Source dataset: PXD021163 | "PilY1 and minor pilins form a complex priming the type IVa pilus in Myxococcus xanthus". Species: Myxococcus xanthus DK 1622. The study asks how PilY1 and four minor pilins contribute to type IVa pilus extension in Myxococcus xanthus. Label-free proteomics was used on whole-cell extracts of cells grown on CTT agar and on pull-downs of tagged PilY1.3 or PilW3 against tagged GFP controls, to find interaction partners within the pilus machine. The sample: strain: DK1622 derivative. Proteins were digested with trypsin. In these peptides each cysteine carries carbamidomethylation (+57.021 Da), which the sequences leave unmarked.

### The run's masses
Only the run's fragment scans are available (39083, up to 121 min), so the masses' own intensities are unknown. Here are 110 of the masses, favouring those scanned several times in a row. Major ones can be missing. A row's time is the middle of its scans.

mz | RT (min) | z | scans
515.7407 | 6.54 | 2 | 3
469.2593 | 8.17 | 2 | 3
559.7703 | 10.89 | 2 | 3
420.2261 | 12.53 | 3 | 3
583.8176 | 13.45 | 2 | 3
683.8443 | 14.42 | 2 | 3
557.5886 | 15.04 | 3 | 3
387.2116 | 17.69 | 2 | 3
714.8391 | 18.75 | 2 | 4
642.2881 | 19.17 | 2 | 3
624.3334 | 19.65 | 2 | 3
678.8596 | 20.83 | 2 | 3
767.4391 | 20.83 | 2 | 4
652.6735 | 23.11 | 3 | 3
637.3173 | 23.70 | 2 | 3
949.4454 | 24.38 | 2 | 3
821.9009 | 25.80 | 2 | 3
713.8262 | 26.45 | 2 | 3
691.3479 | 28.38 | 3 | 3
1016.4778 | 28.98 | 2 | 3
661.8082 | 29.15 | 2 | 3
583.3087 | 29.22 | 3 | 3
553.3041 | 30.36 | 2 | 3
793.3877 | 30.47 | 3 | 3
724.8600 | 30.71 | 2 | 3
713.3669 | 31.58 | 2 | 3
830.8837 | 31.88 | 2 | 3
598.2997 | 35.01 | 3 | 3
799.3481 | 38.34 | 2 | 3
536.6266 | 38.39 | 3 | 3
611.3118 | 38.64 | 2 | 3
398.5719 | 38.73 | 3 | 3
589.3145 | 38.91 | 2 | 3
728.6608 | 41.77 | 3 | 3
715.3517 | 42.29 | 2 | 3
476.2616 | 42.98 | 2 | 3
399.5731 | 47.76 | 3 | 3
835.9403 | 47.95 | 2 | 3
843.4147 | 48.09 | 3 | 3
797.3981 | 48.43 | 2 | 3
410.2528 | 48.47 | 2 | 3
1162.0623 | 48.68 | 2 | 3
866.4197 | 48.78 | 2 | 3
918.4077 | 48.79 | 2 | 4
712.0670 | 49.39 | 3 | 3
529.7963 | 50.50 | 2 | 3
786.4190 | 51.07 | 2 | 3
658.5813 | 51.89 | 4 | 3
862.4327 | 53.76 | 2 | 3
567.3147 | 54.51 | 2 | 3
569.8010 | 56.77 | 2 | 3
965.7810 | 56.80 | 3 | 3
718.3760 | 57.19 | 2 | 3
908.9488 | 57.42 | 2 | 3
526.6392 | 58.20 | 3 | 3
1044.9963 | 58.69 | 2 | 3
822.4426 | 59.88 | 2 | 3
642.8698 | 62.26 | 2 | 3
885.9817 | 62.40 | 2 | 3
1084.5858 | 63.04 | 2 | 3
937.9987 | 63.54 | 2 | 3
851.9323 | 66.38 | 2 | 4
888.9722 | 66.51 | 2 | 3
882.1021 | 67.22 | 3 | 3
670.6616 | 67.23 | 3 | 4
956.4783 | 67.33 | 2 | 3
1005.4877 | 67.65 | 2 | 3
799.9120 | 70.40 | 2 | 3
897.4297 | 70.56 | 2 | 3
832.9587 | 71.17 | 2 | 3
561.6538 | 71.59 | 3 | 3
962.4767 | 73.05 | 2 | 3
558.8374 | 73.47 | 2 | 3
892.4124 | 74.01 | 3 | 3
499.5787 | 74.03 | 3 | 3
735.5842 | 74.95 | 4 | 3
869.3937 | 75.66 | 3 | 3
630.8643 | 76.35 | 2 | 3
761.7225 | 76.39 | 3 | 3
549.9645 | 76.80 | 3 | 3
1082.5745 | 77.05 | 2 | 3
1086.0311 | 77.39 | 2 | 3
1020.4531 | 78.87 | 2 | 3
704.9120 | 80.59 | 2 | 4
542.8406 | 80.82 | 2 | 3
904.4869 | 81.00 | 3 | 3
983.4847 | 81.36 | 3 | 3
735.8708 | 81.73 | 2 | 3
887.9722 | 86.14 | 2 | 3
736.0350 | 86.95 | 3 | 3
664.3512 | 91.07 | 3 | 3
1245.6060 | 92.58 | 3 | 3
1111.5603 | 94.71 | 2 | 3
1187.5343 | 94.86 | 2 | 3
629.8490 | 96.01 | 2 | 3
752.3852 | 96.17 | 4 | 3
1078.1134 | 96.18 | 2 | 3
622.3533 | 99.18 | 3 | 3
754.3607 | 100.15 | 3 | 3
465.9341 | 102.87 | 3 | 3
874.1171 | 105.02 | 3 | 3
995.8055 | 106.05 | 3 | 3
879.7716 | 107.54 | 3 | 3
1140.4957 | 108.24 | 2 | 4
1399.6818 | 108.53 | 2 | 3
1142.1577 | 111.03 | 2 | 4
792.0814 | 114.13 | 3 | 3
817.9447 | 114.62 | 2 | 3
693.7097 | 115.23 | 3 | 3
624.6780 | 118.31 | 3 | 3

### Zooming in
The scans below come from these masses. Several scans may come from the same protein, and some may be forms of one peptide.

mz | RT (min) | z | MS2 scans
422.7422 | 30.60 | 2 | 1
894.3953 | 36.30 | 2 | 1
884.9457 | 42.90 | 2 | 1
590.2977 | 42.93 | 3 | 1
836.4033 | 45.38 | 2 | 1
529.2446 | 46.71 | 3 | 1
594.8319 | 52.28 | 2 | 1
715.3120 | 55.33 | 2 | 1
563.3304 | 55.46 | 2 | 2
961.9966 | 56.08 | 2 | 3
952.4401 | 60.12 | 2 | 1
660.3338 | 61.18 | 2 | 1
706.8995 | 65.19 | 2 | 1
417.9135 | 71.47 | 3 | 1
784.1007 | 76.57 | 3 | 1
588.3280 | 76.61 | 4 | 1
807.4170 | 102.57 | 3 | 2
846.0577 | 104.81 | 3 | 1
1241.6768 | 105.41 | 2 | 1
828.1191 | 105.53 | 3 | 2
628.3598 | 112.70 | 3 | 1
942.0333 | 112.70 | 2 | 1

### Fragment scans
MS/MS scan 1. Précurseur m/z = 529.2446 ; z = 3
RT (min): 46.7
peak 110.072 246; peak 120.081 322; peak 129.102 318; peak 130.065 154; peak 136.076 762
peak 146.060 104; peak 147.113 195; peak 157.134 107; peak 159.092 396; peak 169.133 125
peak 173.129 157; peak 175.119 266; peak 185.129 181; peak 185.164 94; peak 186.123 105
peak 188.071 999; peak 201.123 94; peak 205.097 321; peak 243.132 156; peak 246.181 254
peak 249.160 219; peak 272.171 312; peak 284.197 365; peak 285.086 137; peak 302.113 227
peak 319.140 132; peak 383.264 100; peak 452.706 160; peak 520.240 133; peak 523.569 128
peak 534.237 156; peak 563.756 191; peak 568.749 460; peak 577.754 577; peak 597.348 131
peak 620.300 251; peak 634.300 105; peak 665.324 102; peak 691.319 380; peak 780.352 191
Hits:
1. RRGDSACTYSINW - 0.99
From: 4-vinyl reductase 4VR domain-containing protein (MXAN_6755, Q1CXK1)
Peak assignments: 136.08 = Imm-Y; 577.75 = b10^2+; 568.75 = b10-H2O^2+; 159.09 = Imm-W; 691.32 = b12^2+; 205.10 = y1; 302.11 = y2-NH3; 452.71 = b8^2+; 173.13 = int(SI-CO); 243.13 = b4^2+; 534.24 = b9^2+; 319.14 = y2; 523.57 = precursor-NH3^3+; 634.30 = b11^2+; 201.12 = int(SI)

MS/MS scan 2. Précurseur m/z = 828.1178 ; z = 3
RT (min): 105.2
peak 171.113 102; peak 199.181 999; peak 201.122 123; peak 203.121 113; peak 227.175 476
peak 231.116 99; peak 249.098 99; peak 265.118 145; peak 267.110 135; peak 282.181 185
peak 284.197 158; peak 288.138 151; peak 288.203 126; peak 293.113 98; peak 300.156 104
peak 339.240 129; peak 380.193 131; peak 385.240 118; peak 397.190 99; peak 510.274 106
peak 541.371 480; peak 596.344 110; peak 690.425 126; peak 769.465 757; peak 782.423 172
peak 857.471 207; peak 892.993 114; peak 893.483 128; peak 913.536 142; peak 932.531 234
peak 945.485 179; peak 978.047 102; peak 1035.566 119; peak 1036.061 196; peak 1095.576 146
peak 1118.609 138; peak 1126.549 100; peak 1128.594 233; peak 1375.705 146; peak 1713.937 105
Hits:
1. ILGEN[Deamidated]GIAPLKADAWYPMPALLK - 0.98
From: 4-vinyl reductase 4VR domain-containing protein (MXAN_6755, Q1CXK1)
Peak assignments: 199.18 = a2; 769.47 = y7; 541.37 = y5; 227.18 = b2; 932.53 = y8; 1128.59 = y21^2+; 857.47 = y15^2+; 1036.06 = y19^2+ isotope; 282.18 = int(IAP); 284.20 = b3; 1375.71 = y12; 1118.61 = y9; 339.24 = int(PLK); 1035.57 = y19^2+; 385.24 = y7^2+; 892.99 = y16^2+; 596.34 = int(PLKADA); 510.27 = int(PMPAL); 1713.94 = y15; 300.16 = int(LGE); 978.05 = y18^2+; 171.11 = int(LG); 397.19 = int(PMPA)

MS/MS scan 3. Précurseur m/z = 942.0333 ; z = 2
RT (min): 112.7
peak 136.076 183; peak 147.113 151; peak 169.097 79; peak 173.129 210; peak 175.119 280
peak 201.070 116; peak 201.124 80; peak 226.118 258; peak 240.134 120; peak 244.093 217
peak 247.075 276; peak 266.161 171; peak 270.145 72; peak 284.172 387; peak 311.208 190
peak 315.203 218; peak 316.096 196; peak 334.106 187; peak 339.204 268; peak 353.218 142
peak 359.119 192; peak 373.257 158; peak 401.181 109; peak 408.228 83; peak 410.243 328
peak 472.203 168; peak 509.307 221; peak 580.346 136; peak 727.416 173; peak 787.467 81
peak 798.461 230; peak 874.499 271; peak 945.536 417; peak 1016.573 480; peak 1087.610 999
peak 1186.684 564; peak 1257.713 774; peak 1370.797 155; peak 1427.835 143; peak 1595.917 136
Hits:
1. SSLPAGLAVAAASTVVDVVR - 0.99
From: Conserved domain protein (MXAN_6904, Q1CX55)
Peak assignments: 1087.61 = y11; 1257.71 = y13; 1186.68 = y12; 1016.57 = y10; 945.54 = y9; 410.24 = int(PAGLA); 175.12 = y1; 874.50 = y8; 339.20 = int(LPAG); 226.12 = int(PAG); 798.46 = y17^2+; 509.31 = int(PAGLAV); 173.13 = int(SL-CO); 373.26 = y3; 1370.80 = y14; 1427.84 = y15; 1595.92 = y17; 787.47 = y7; 201.12 = int(SL); 169.10 = int(PA); 270.15 = b3-H2O

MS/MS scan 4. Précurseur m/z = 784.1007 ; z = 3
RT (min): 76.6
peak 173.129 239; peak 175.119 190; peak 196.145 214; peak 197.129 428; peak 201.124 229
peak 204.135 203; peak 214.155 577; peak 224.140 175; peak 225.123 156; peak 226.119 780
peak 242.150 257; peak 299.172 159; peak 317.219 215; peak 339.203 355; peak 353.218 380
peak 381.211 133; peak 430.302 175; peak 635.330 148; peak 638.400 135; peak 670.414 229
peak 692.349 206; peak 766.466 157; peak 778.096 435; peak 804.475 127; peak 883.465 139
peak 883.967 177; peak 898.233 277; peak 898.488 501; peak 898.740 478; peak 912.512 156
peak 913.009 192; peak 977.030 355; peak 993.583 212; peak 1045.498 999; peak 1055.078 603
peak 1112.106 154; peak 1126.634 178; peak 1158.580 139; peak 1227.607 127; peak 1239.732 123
Hits:
1. QLGVETDRPFTLGAVQAHLLGK - 0.99
From: Uncharacterized protein (MXAN_1592, Q1DBX9)
Peak assignments: 1055.08 = y20^2+; 214.16 = a2; 778.10 = precursor-H2O^3+; 977.03 = y18^2+; 242.15 = b2; 317.22 = y3; 993.58 = y10; 204.14 = y2; 913.01 = y17^2+ isotope; 883.97 = b17-NH3^2+; 224.14 = b2-H2O; 430.30 = y4; 299.17 = b3; 766.47 = y7; 225.12 = b2-NH3; 912.51 = y17^2+; 883.47 = b17-H2O^2+; 638.40 = y6; 381.21 = b4-NH3; 1227.61 = b11-NH3; 804.48 = y15^2+

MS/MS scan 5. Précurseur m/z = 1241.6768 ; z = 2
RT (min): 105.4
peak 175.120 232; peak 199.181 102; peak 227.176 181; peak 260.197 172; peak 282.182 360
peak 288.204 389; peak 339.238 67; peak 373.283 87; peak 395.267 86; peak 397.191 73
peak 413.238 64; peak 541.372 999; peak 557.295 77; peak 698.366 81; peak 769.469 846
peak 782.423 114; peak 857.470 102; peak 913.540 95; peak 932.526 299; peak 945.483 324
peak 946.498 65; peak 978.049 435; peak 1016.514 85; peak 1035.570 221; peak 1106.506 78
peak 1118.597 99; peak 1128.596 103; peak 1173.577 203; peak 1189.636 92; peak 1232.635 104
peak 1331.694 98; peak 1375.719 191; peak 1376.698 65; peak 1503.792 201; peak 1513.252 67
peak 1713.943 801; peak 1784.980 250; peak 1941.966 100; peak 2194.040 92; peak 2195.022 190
Same neutral mass as scan 2, in a different charge state and at about the same time. The peaks in common include that scan's y8, y9, y12, y15, y15^2+, y18^2+, y19^2+ and y21^2+.
Hits:
1. ILGEN[Deamidated]GIAPLKADAWYPMPALLK - 0.98
From: 4-vinyl reductase 4VR domain-containing protein (MXAN_6755, Q1CXK1)
Peak assignments: 541.37 = y5; 769.47 = y7; 1713.94 = y15; 978.05 = y18^2+; 282.18 = int(IAP); 932.53 = y8; 1784.98 = y16; 1035.57 = y19^2+; 1503.79 = y13; 1375.72 = y12; 227.18 = b2; 260.20 = y2; 1128.60 = y21^2+; 199.18 = a2; 857.47 = y15^2+; 1941.97 = b18; 1118.60 = y9; 1189.64 = y10; 373.28 = y3; 395.27 = int(IAPL); 698.37 = b7; 397.19 = int(PMPA); 339.24 = int(PLK); 413.24 = b4

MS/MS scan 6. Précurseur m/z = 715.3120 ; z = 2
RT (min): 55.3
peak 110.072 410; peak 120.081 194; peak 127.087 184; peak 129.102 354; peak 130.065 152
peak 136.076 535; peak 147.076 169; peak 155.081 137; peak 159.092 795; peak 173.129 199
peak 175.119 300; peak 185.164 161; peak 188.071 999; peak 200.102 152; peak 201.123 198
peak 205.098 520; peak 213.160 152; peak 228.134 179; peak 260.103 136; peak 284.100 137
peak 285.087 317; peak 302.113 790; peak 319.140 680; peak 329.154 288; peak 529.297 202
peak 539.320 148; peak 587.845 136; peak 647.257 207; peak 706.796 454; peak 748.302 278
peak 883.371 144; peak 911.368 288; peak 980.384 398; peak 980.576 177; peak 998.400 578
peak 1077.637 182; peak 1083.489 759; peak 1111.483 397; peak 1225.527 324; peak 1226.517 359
Hits:
1. RGDSACTYSINW - 0.99
From: 4-vinyl reductase 4VR domain-containing protein (MXAN_6755, Q1CXK1)
Peak assignments: 159.09 = Imm-W; 302.11 = y2-NH3; 1083.49 = a10; 319.14 = y2; 998.40 = b9; 136.08 = Imm-Y; 205.10 = y1; 706.80 = precursor-NH3^2+; 980.38 = b9-H2O; 1111.48 = b10; 1225.53 = b11; 329.15 = b3; 911.37 = b8; 748.30 = b7; 647.26 = b6; 173.13 = int(SI-CO); 201.12 = int(SI); 228.13 = int(IN); 883.37 = a8

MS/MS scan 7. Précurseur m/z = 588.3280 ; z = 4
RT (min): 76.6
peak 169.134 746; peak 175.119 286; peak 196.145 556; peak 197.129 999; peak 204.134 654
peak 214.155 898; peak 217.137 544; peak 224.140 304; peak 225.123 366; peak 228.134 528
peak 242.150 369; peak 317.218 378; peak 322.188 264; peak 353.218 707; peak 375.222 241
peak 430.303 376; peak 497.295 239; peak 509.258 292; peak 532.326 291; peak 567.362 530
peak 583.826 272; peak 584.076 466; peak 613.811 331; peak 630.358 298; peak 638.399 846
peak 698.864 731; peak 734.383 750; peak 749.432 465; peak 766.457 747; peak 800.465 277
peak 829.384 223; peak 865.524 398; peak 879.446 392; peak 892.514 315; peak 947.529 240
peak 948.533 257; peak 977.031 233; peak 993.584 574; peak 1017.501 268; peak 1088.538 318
The same neutral mass as scan 4, at another charge and at about the same time. Recurring here: scan 4's b2, y2, y3, y4, y6, y7, y10 and y18^2+.
Hits:
1. QLGVETDRPFTLGAVQAHLLGK - 0.90
From: Uncharacterized protein (MXAN_1592, Q1DBX9)
Peak assignments: 214.16 = a2; 638.40 = y6; 734.38 = b14-H2O^2+; 766.46 = y7; 698.86 = b13-H2O^2+; 204.13 = y2; 993.58 = y10; 567.36 = y5; 228.13 = int(VQ); 584.08 = precursor-NH3^4+; 749.43 = y7-NH3; 865.52 = y8; 317.22 = y3; 430.30 = y4; 242.15 = b2; 225.12 = b2-NH3; 613.81 = b11-H2O^2+; 224.14 = b2-H2O; 583.83 = precursor-H2O^4+; 322.19 = int(AHL); 375.22 = y7-NH3^2+; 497.30 = y10^2+; 977.03 = y18^2+

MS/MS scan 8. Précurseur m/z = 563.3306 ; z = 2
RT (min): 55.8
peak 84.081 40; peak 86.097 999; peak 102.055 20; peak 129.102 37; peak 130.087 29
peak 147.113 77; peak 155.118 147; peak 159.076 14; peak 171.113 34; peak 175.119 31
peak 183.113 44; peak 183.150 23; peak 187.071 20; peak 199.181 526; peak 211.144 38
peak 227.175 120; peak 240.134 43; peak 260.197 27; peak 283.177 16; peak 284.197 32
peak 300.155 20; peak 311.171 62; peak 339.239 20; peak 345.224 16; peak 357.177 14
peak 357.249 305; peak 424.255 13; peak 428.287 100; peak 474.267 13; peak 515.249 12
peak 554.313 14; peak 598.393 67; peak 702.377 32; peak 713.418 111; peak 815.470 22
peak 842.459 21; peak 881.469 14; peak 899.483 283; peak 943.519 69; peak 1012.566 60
Relative to scan 2, the neutral mass is about 1356.68 Da lighter. The peaks in common include that scan's b2 and b3. Moved by the same mass: scan 2's y15 to 357.25 (y3 here).
Hits:
1. ILGEN[Deamidated]GIAPLK - 0.99
From: 4-vinyl reductase 4VR domain-containing protein (MXAN_6755, Q1CXK1)
Peak assignments: 86.10 = Imm-L/I; 199.18 = a2; 357.25 = y3; 899.48 = y9; 227.18 = b2; 713.42 = y7; 428.29 = y4; 147.11 = y1; 598.39 = y6; 1012.57 = y10; 84.08 = Imm-K-NH3; 211.14 = int(PL); 129.10 = y1-H2O; 171.11 = int(LG); 284.20 = b3; 130.09 = y1-NH3; 260.20 = y2; 183.15 = int(PL-CO); 842.46 = y8; 187.07 = int(GE); 339.24 = y3-H2O; 102.06 = Imm-E; 300.16 = int(LGE); 881.47 = y9-H2O; 159.08 = int(GE-CO); 357.18 = int(N[Deamidated]GIA)

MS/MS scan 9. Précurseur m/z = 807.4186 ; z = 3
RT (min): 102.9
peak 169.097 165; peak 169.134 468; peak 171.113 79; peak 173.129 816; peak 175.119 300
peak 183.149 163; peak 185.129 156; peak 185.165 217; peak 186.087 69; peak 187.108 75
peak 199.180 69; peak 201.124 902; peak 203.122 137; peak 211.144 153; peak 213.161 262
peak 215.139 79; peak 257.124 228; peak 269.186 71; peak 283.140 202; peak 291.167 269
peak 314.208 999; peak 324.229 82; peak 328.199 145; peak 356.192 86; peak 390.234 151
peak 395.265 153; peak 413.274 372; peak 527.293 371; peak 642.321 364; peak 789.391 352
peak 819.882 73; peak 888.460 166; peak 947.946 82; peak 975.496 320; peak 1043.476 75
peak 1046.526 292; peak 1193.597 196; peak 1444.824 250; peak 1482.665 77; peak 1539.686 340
Hits: none found

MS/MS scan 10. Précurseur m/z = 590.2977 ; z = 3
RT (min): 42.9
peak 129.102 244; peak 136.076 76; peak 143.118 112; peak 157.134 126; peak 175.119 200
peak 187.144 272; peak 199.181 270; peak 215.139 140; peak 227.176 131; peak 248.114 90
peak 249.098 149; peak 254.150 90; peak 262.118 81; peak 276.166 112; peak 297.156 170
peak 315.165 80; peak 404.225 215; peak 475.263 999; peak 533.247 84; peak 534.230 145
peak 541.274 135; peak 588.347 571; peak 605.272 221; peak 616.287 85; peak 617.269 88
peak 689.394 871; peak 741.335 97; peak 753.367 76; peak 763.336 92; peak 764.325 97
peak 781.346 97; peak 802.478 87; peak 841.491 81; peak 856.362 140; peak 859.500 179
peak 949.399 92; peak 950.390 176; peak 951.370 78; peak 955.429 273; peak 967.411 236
Hits:
1. QHGLDTEEGLTLAQTR - 0.99
From: Uncharacterized protein (MXAN_1592, Q1DBX9)
Peak assignments: 475.26 = y4; 689.39 = y6; 588.35 = y5; 187.14 = int(LT-CO); 967.41 = b9; 404.23 = y3; 175.12 = y1; 859.50 = y8; 950.39 = b9-NH3; 249.10 = b2-NH3; 534.23 = b5-NH3; 215.14 = int(LT); 276.17 = y2; 764.33 = b7-NH3; 781.35 = b7; 763.34 = b7-H2O; 949.40 = b9-H2O; 248.11 = b2-H2O; 802.48 = y7; 533.25 = b5-H2O; 841.49 = y8-H2O

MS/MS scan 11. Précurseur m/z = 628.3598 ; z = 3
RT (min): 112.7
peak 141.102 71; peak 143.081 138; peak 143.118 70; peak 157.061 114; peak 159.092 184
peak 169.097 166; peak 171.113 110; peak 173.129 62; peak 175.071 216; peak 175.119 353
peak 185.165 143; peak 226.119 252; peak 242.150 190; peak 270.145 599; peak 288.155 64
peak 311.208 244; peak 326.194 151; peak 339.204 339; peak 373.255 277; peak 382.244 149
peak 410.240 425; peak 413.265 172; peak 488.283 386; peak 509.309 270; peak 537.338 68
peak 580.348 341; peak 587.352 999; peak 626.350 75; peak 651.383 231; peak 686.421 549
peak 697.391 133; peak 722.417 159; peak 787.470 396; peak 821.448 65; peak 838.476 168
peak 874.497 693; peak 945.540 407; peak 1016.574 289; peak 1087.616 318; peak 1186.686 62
The same neutral mass as scan 3, in a different charge state and at about the same time. The peaks in common include scan 3's y1, y3, y7, y8, y9, y10, y11 and y12.
Hits:
1. SSLPAGLAVAAASTVVDVVR - 0.99
From: Conserved domain protein (MXAN_6904, Q1CX55)
Peak assignments: 587.35 = y5; 874.50 = y8; 270.15 = b3-H2O; 686.42 = y6; 410.24 = int(PAGLA); 945.54 = y9; 787.47 = y7; 488.28 = y4; 175.12 = y1; 339.20 = int(LPAG); 1087.62 = y11; 1016.57 = y10; 373.26 = y3; 509.31 = int(PAGLAV); 226.12 = int(PAG); 175.07 = b2; 242.15 = int(AGL); 169.10 = int(PA); 143.08 = int(AA); 697.39 = b8; 157.06 = b2-H2O; 171.11 = int(GL); 626.35 = b7; 141.10 = int(PA-CO); 143.12 = int(GL-CO); 288.16 = b3; 1186.69 = y12

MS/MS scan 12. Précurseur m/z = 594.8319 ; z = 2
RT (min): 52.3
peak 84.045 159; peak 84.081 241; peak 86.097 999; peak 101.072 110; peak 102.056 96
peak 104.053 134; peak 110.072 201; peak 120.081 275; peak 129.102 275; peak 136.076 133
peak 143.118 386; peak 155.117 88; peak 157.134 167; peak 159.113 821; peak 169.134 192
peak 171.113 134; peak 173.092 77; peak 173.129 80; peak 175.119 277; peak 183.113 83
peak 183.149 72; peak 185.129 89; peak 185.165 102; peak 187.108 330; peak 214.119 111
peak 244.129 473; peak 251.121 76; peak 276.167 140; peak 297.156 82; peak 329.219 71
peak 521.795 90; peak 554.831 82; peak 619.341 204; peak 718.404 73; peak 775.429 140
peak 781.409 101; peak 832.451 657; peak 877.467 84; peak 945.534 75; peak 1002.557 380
Hits:
1. SVGLGGVTLETR - 0.99
From: PilZ domain-containing protein (MXAN_5615, Q1D0R9)
Peak assignments: 86.10 = Imm-L/I; 159.11 = a2; 832.45 = y8; 244.13 = b3; 143.12 = int(GL-CO); 1002.56 = y10; 187.11 = b2; 175.12 = y1; 619.34 = y5; 84.05 = Imm-E-H2O; 775.43 = y7; 276.17 = y2; 171.11 = int(GL); 214.12 = int(GGV); 102.06 = Imm-E; 945.53 = y9; 718.40 = y6

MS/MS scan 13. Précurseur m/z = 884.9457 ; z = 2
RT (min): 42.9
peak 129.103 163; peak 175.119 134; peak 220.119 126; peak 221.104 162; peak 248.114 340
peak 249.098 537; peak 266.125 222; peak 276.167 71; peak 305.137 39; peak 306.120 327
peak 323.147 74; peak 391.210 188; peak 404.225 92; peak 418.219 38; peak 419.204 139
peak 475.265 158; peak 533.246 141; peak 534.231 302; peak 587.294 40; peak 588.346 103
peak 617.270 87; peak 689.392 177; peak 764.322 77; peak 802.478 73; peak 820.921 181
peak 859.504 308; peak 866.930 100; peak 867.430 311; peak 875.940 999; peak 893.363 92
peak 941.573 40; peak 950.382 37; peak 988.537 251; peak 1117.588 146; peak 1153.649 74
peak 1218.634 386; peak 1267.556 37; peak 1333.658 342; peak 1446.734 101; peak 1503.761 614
The same neutral mass as scan 10, in a different charge state and at about the same time. Shared peaks include scan 10's y1, y2, y3, y4, y5, y6, y7 and y8.
Hits:
1. QHGLDTEEGLTLAQTR - 0.99
From: Uncharacterized protein (MXAN_1592, Q1DBX9)
Peak assignments: 875.94 = precursor-H2O^2+; 1503.76 = y14; 249.10 = b2-NH3; 1218.63 = y11; 1333.66 = y12; 248.11 = b2-H2O; 306.12 = b3-NH3; 859.50 = y8; 534.23 = b5-NH3; 988.54 = y9; 266.13 = b2; 820.92 = y15^2+; 689.39 = y6; 475.27 = y4; 1117.59 = y10; 533.25 = b5-H2O; 419.20 = b4-NH3; 175.12 = y1; 588.35 = y5; 1446.73 = y13; 893.36 = b8-NH3; 404.23 = y3; 764.32 = b7-NH3; 323.15 = b3; 802.48 = y7; 276.17 = y2; 305.14 = b3-H2O; 418.22 = b4-H2O; 950.38 = b9-NH3

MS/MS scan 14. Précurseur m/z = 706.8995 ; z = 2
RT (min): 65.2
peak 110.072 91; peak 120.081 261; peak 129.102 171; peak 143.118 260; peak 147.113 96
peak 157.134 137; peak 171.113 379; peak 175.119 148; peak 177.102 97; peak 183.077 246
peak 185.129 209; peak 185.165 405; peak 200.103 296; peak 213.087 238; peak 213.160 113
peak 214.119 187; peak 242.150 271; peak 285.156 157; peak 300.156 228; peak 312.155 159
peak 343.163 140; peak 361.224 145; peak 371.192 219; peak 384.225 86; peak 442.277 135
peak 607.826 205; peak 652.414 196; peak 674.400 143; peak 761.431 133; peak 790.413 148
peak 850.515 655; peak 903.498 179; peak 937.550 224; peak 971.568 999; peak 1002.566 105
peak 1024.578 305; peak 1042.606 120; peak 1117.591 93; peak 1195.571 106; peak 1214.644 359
Hits:
1. AVEAAPLSPGFVVR - 0.98
From: PilZ domain-containing protein (MXAN_5615, Q1D0R9)
Peak assignments: 971.57 = y9; 171.11 = b2; 120.08 = Imm-F; 143.12 = a2; 300.16 = b3; 371.19 = b4; 175.12 = y1; 674.40 = y6; 761.43 = y7; 1042.61 = y10
Probable co-eluting peptide: AQPDVLCLQELK, charge 2, m/z 707.37; its peaks: 147.11 = y1; 200.10 = b2; 790.41 = y6; 903.50 = y7; 1002.57 = y8; 1117.59 = y9; 1214.64 = y10

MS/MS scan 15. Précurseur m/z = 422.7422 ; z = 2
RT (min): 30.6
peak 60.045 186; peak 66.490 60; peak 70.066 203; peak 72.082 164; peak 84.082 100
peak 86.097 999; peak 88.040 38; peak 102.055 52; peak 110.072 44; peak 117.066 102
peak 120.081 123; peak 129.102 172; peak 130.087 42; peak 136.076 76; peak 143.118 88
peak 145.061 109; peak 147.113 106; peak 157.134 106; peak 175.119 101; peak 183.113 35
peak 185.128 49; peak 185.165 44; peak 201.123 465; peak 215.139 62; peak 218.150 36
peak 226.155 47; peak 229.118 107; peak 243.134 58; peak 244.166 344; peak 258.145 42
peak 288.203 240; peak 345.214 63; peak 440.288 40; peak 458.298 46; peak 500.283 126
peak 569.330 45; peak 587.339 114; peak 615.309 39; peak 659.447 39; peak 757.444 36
Hits:
1. SGLELTPK - 0.99
From: Uncharacterized protein (MXAN_1592, Q1DBX9)
Peak assignments: 86.10 = Imm-L/I; 244.17 = y2; 70.07 = Imm-P; 60.05 = a1; 129.10 = y1-H2O; 587.34 = y5; 145.06 = b2; 147.11 = y1; 117.07 = a2; 84.08 = Imm-K-NH3; 345.21 = y3; 215.14 = int(LT); 243.13 = int(LE); 102.06 = Imm-E; 226.16 = y2-H2O; 458.30 = y4; 569.33 = y5-H2O; 258.15 = b3; 130.09 = y1-NH3; 440.29 = y4-H2O; 757.44 = y7

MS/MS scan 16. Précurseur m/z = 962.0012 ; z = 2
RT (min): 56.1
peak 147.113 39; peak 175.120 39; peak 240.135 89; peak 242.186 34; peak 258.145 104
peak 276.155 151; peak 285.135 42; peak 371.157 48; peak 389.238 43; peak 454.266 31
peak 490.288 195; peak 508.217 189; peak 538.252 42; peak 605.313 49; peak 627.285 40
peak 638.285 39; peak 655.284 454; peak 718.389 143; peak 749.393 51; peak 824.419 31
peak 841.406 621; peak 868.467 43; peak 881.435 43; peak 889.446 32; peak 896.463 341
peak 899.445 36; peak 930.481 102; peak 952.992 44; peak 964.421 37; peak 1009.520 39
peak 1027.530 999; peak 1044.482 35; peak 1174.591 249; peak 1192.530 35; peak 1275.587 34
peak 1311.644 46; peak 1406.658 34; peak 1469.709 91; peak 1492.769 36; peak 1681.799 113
Hits:
1. KIPDSAHFPPDIDTLEK - 0.99
From: 4-vinyl reductase 4VR domain-containing protein (MXAN_6755, Q1CXK1)
Peak assignments: 1027.53 = y9; 841.41 = y15^2+; 655.28 = int(PDSAHF); 896.46 = b8; 1174.59 = y10; 490.29 = y4; 508.22 = int(PDSAH); 276.16 = y2; 718.39 = y6; 1681.80 = y15; 258.15 = y2-H2O; 930.48 = y8; 1469.71 = y13; 749.39 = b7; 605.31 = y5; 371.16 = int(PDSA); 1311.64 = y11; 952.99 = precursor-H2O^2+; 868.47 = a8; 389.24 = y3; 285.14 = int(HF); 538.25 = int(PPDID); 1009.52 = y9-H2O; 147.11 = y1; 242.19 = b2; 889.45 = y16-NH3^2+; 454.27 = b4; 824.42 = b15^2+

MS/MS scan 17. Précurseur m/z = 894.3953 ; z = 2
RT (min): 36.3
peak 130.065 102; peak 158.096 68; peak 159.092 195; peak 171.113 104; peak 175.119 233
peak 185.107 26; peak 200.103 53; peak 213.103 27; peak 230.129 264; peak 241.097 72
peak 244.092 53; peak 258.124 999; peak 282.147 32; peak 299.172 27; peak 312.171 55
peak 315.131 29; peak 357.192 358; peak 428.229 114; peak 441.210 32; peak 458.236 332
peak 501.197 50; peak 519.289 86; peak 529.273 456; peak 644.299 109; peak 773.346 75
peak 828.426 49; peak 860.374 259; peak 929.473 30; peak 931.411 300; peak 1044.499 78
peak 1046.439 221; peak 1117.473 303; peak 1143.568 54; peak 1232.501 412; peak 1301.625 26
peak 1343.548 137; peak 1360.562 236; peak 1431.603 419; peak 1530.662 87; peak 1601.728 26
Hits:
1. WAVAQDADASEDAPADR - 0.99
From: Uncharacterized protein (MXAN_1592, Q1DBX9)
Peak assignments: 258.12 = b2; 529.27 = y5; 1431.60 = y14; 1232.50 = y12; 357.19 = b3; 458.24 = y4; 1117.47 = y11; 931.41 = y9; 230.13 = a2; 860.37 = y8; 1360.56 = y13; 175.12 = y1; 1046.44 = y10; 159.09 = Imm-W; 428.23 = b4; 644.30 = y6; 171.11 = int(AV); 1530.66 = y15; 773.35 = y7; 244.09 = int(QD); 200.10 = int(AQ); 441.21 = y4-NH3; 315.13 = int(AQD); 299.17 = int(VAQ)
Probable co-eluting peptide: ADPTTSAVDTPDAEAVAR, charge 2, m/z 893.93; its peaks: 828.43 = y8; 929.47 = y9; 1044.50 = y10; 1143.57 = y11

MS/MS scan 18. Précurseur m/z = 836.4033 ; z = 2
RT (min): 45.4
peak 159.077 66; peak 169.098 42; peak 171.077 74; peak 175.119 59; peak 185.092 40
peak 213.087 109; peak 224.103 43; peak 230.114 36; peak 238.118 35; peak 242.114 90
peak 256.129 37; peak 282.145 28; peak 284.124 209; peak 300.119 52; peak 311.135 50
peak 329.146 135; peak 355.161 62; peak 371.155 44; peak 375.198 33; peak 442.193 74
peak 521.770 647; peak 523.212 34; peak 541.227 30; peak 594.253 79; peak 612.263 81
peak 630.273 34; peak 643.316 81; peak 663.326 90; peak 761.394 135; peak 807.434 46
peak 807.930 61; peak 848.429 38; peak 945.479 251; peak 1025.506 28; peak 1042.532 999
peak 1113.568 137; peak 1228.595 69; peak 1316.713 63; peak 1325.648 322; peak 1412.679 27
Hits:
1. ASTSPDAPPSPAAFAER - 0.99
From: Uncharacterized protein (MXAN_1592, Q1DBX9)
Peak assignments: 1042.53 = y10; 521.77 = y10^2+; 1325.65 = y13; 945.48 = y9; 284.12 = int(PDA); 1113.57 = y11; 761.39 = y7; 329.15 = b4-H2O; 213.09 = int(PD); 242.11 = b3-H2O; 663.33 = y13^2+; 612.26 = b7-H2O; 1228.60 = y12; 159.08 = b2; 175.12 = y1; 300.12 = int(SPD); 371.16 = int(SPDA); 169.10 = int(AP); 185.09 = int(SP); 848.43 = y8; 256.13 = int(SPA); 238.12 = int(SPA-H2O); 630.27 = b7; 375.20 = y3; 541.23 = b6-H2O; 282.15 = int(PPS); 1025.51 = y10-NH3; 1412.68 = y14

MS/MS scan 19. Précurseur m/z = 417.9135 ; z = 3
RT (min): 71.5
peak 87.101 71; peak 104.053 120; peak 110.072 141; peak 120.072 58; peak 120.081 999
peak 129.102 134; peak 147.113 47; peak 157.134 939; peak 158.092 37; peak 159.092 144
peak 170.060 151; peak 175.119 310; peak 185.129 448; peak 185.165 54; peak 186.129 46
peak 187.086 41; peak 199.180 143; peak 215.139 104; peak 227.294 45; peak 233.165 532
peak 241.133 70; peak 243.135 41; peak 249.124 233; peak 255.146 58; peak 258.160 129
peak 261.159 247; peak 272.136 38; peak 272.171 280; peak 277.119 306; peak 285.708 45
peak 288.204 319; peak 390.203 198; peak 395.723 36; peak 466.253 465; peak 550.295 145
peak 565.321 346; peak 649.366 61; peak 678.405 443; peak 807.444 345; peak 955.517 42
Hits:
1. ALLFELVGHPR - 0.99
From: SNF2/helicase domain protein (MXAN_1541, Q1DC30)
Peak assignments: 120.08 = Imm-F; 157.13 = a2; 233.17 = int(LF-CO); 466.25 = y4; 185.13 = b2; 678.41 = y6; 565.32 = y5; 807.44 = y7; 175.12 = y1; 277.12 = int(FE); 272.17 = y2; 261.16 = int(LF); 249.12 = int(FE-CO); 390.20 = int(LFE); 110.07 = Imm-H; 215.14 = int(EL-CO); 255.15 = y2-NH3; 243.14 = int(EL); 158.09 = y1-NH3

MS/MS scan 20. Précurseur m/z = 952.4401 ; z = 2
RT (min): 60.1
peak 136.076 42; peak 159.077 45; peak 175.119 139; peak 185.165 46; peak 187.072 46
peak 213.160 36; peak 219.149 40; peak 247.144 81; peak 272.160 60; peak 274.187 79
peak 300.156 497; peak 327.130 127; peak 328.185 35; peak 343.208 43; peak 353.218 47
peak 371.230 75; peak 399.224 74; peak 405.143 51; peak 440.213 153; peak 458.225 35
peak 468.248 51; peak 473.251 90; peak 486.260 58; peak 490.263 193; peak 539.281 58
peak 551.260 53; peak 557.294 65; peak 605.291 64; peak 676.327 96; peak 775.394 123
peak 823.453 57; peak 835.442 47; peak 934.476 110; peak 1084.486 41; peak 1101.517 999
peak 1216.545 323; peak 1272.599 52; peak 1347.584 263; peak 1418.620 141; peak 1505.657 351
Hits:
1. ADLVSAMDPNDVADSEVR - 0.99
From: Uncharacterized protein (MXAN_1592, Q1DBX9)
Peak assignments: 1101.52 = y10; 300.16 = b3; 1505.66 = y14; 1216.55 = y11; 1347.58 = y12; 490.26 = y4; 1418.62 = y13; 175.12 = y1; 327.13 = int(DPN); 775.39 = y7; 676.33 = y6; 274.19 = y2; 371.23 = a4; 399.22 = b4; 557.29 = b6; 605.29 = y5; 272.16 = a3; 486.26 = b5; 539.28 = b6-H2O; 551.26 = y10^2+; 468.25 = b5-H2O; 405.14 = int(SAMD); 187.07 = b2; 185.17 = int(LV-CO); 159.08 = a2; 1084.49 = y10-NH3; 213.16 = int(LV); 328.19 = int(DLV)

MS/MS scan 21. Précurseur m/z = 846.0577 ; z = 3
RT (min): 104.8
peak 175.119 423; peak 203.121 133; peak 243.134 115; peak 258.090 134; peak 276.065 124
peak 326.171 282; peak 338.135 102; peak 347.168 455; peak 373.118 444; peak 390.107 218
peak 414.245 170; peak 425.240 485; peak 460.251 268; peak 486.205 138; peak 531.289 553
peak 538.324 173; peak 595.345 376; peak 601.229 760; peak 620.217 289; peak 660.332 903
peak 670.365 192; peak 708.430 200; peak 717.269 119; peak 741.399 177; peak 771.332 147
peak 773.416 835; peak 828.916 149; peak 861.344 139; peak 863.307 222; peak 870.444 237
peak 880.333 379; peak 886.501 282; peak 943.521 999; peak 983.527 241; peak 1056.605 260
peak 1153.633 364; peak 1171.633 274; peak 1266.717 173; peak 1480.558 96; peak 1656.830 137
Hits:
1. MVCDNPYPCDLDLGLIEAIGDR - 0.99
From: 4-vinyl reductase 4VR domain-containing protein (MXAN_6755, Q1CXK1)
Peak assignments: 943.52 = y9; 660.33 = y6; 773.42 = y7; 601.23 = int(PCDLD); 531.29 = y5; 347.17 = y3; 373.12 = int(PCD); 175.12 = y1; 880.33 = b7; 1153.63 = y11-H2O; 620.22 = b5; 886.50 = y8; 1171.63 = y11; 460.25 = y4; 1056.61 = y10; 863.31 = b7-NH3; 390.11 = int(CDN); 1266.72 = y12-H2O; 828.92 = y15^2+; 486.21 = int(PCDL); 1656.83 = y15; 258.09 = int(PC); 203.12 = a2; 276.07 = int(CD); 717.27 = b6; 243.13 = int(IE); 1480.56 = b12

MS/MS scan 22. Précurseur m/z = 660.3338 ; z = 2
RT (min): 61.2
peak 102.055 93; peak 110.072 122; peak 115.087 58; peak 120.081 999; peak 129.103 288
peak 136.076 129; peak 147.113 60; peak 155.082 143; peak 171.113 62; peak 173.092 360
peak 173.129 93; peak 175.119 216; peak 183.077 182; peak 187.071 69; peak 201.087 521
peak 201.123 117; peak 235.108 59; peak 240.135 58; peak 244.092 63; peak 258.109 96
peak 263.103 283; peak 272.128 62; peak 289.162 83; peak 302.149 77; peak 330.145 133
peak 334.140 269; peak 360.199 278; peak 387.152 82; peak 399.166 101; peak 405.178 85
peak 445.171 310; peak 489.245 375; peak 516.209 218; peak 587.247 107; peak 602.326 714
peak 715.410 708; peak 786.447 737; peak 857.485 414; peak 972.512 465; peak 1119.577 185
Hits:
1. EAFDAALLEANR - 0.99
From: Uncharacterized protein (MXAN_1592, Q1DBX9)
Peak assignments: 120.08 = Imm-F; 786.45 = y7; 602.33 = y5; 715.41 = y6; 201.09 = b2; 972.51 = y9; 857.49 = y8; 489.25 = y4; 173.09 = a2; 445.17 = b4-H2O; 263.10 = int(FD); 360.20 = y3; 334.14 = int(AFD); 516.21 = b5-H2O; 175.12 = y1; 1119.58 = y10; 183.08 = b2-H2O; 330.15 = b3-H2O; 587.25 = b6-H2O; 258.11 = int(DAA); 102.06 = a1; 405.18 = int(AFDA); 289.16 = y2; 187.07 = int(DA); 235.11 = int(FD-CO)

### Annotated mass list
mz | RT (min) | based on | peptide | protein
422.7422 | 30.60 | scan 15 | SGLELTPK | Uncharacterized protein (Q1DBX9)
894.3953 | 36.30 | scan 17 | WAVAQDADASEDAPADR | Uncharacterized protein (Q1DBX9)
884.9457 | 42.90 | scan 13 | QHGLDTEEGLTLAQTR | Uncharacterized protein (Q1DBX9)
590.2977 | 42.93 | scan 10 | QHGLDTEEGLTLAQTR | Uncharacterized protein (Q1DBX9)
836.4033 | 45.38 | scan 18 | ASTSPDAPPSPAAFAER | Uncharacterized protein (Q1DBX9)
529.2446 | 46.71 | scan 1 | RRGDSACTYSINW | 4-vinyl reductase 4VR domain-containing protein (Q1CXK1)
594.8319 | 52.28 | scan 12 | SVGLGGVTLETR | PilZ domain-containing protein (Q1D0R9)
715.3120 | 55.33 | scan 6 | RGDSACTYSINW | 4-vinyl reductase 4VR domain-containing protein (Q1CXK1)
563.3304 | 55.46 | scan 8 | ILGEN[Deamidated]GIAPLK | 4-vinyl reductase 4VR domain-containing protein (Q1CXK1)
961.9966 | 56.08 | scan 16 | KIPDSAHFPPDIDTLEK | 4-vinyl reductase 4VR domain-containing protein (Q1CXK1)
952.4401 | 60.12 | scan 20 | ADLVSAMDPNDVADSEVR | Uncharacterized protein (Q1DBX9)
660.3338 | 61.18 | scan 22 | EAFDAALLEANR | Uncharacterized protein (Q1DBX9)
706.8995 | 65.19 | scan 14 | AVEAAPLSPGFVVR | PilZ domain-containing protein (Q1D0R9)
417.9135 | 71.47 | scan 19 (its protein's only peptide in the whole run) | ALLFELVGHPR | SNF2/helicase domain protein (Q1DC30) (rests on one peptide)
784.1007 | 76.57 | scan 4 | QLGVETDRPFTLGAVQAHLLGK | Uncharacterized protein (Q1DBX9)
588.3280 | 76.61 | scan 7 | QLGVETDRPFTLGAVQAHLLGK | Uncharacterized protein (Q1DBX9)
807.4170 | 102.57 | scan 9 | unassigned | -
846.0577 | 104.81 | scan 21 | MVCDNPYPCDLDLGLIEAIGDR | 4-vinyl reductase 4VR domain-containing protein (Q1CXK1)
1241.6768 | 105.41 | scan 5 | ILGEN[Deamidated]GIAPLKADAWYPMPALLK | 4-vinyl reductase 4VR domain-containing protein (Q1CXK1)
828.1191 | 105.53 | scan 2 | ILGEN[Deamidated]GIAPLKADAWYPMPALLK | 4-vinyl reductase 4VR domain-containing protein (Q1CXK1)
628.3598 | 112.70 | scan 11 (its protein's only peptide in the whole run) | SSLPAGLAVAAASTVVDVVR | Conserved domain protein (Q1CX55) (rests on one peptide)
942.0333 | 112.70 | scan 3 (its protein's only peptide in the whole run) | SSLPAGLAVAAASTVVDVVR | Conserved domain protein (Q1CX55) (rests on one peptide)

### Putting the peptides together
- Scans 1, 2, 5, 6, 8, 16 and 21: 6 peptides of 4-vinyl reductase 4VR domain-containing protein (MXAN_6755, Q1CXK1). These scans cover residues 46-68, 88-104, 138-159 and 179-191 of its 191 residues.
- Scans 4, 7, 10, 13, 15, 17, 18, 20 and 22: 7 peptides of Uncharacterized protein (MXAN_1592, Q1DBX9). These scans cover residues 83-90, 149-164, 171-192, 231-264, 299-310 and 319-336 of its 347 residues.
- Scans 12 and 14: 2 peptides of PilZ domain-containing protein (MXAN_5615, Q1D0R9). These scans cover residues 101-112 and 195-208 of its 313 residues.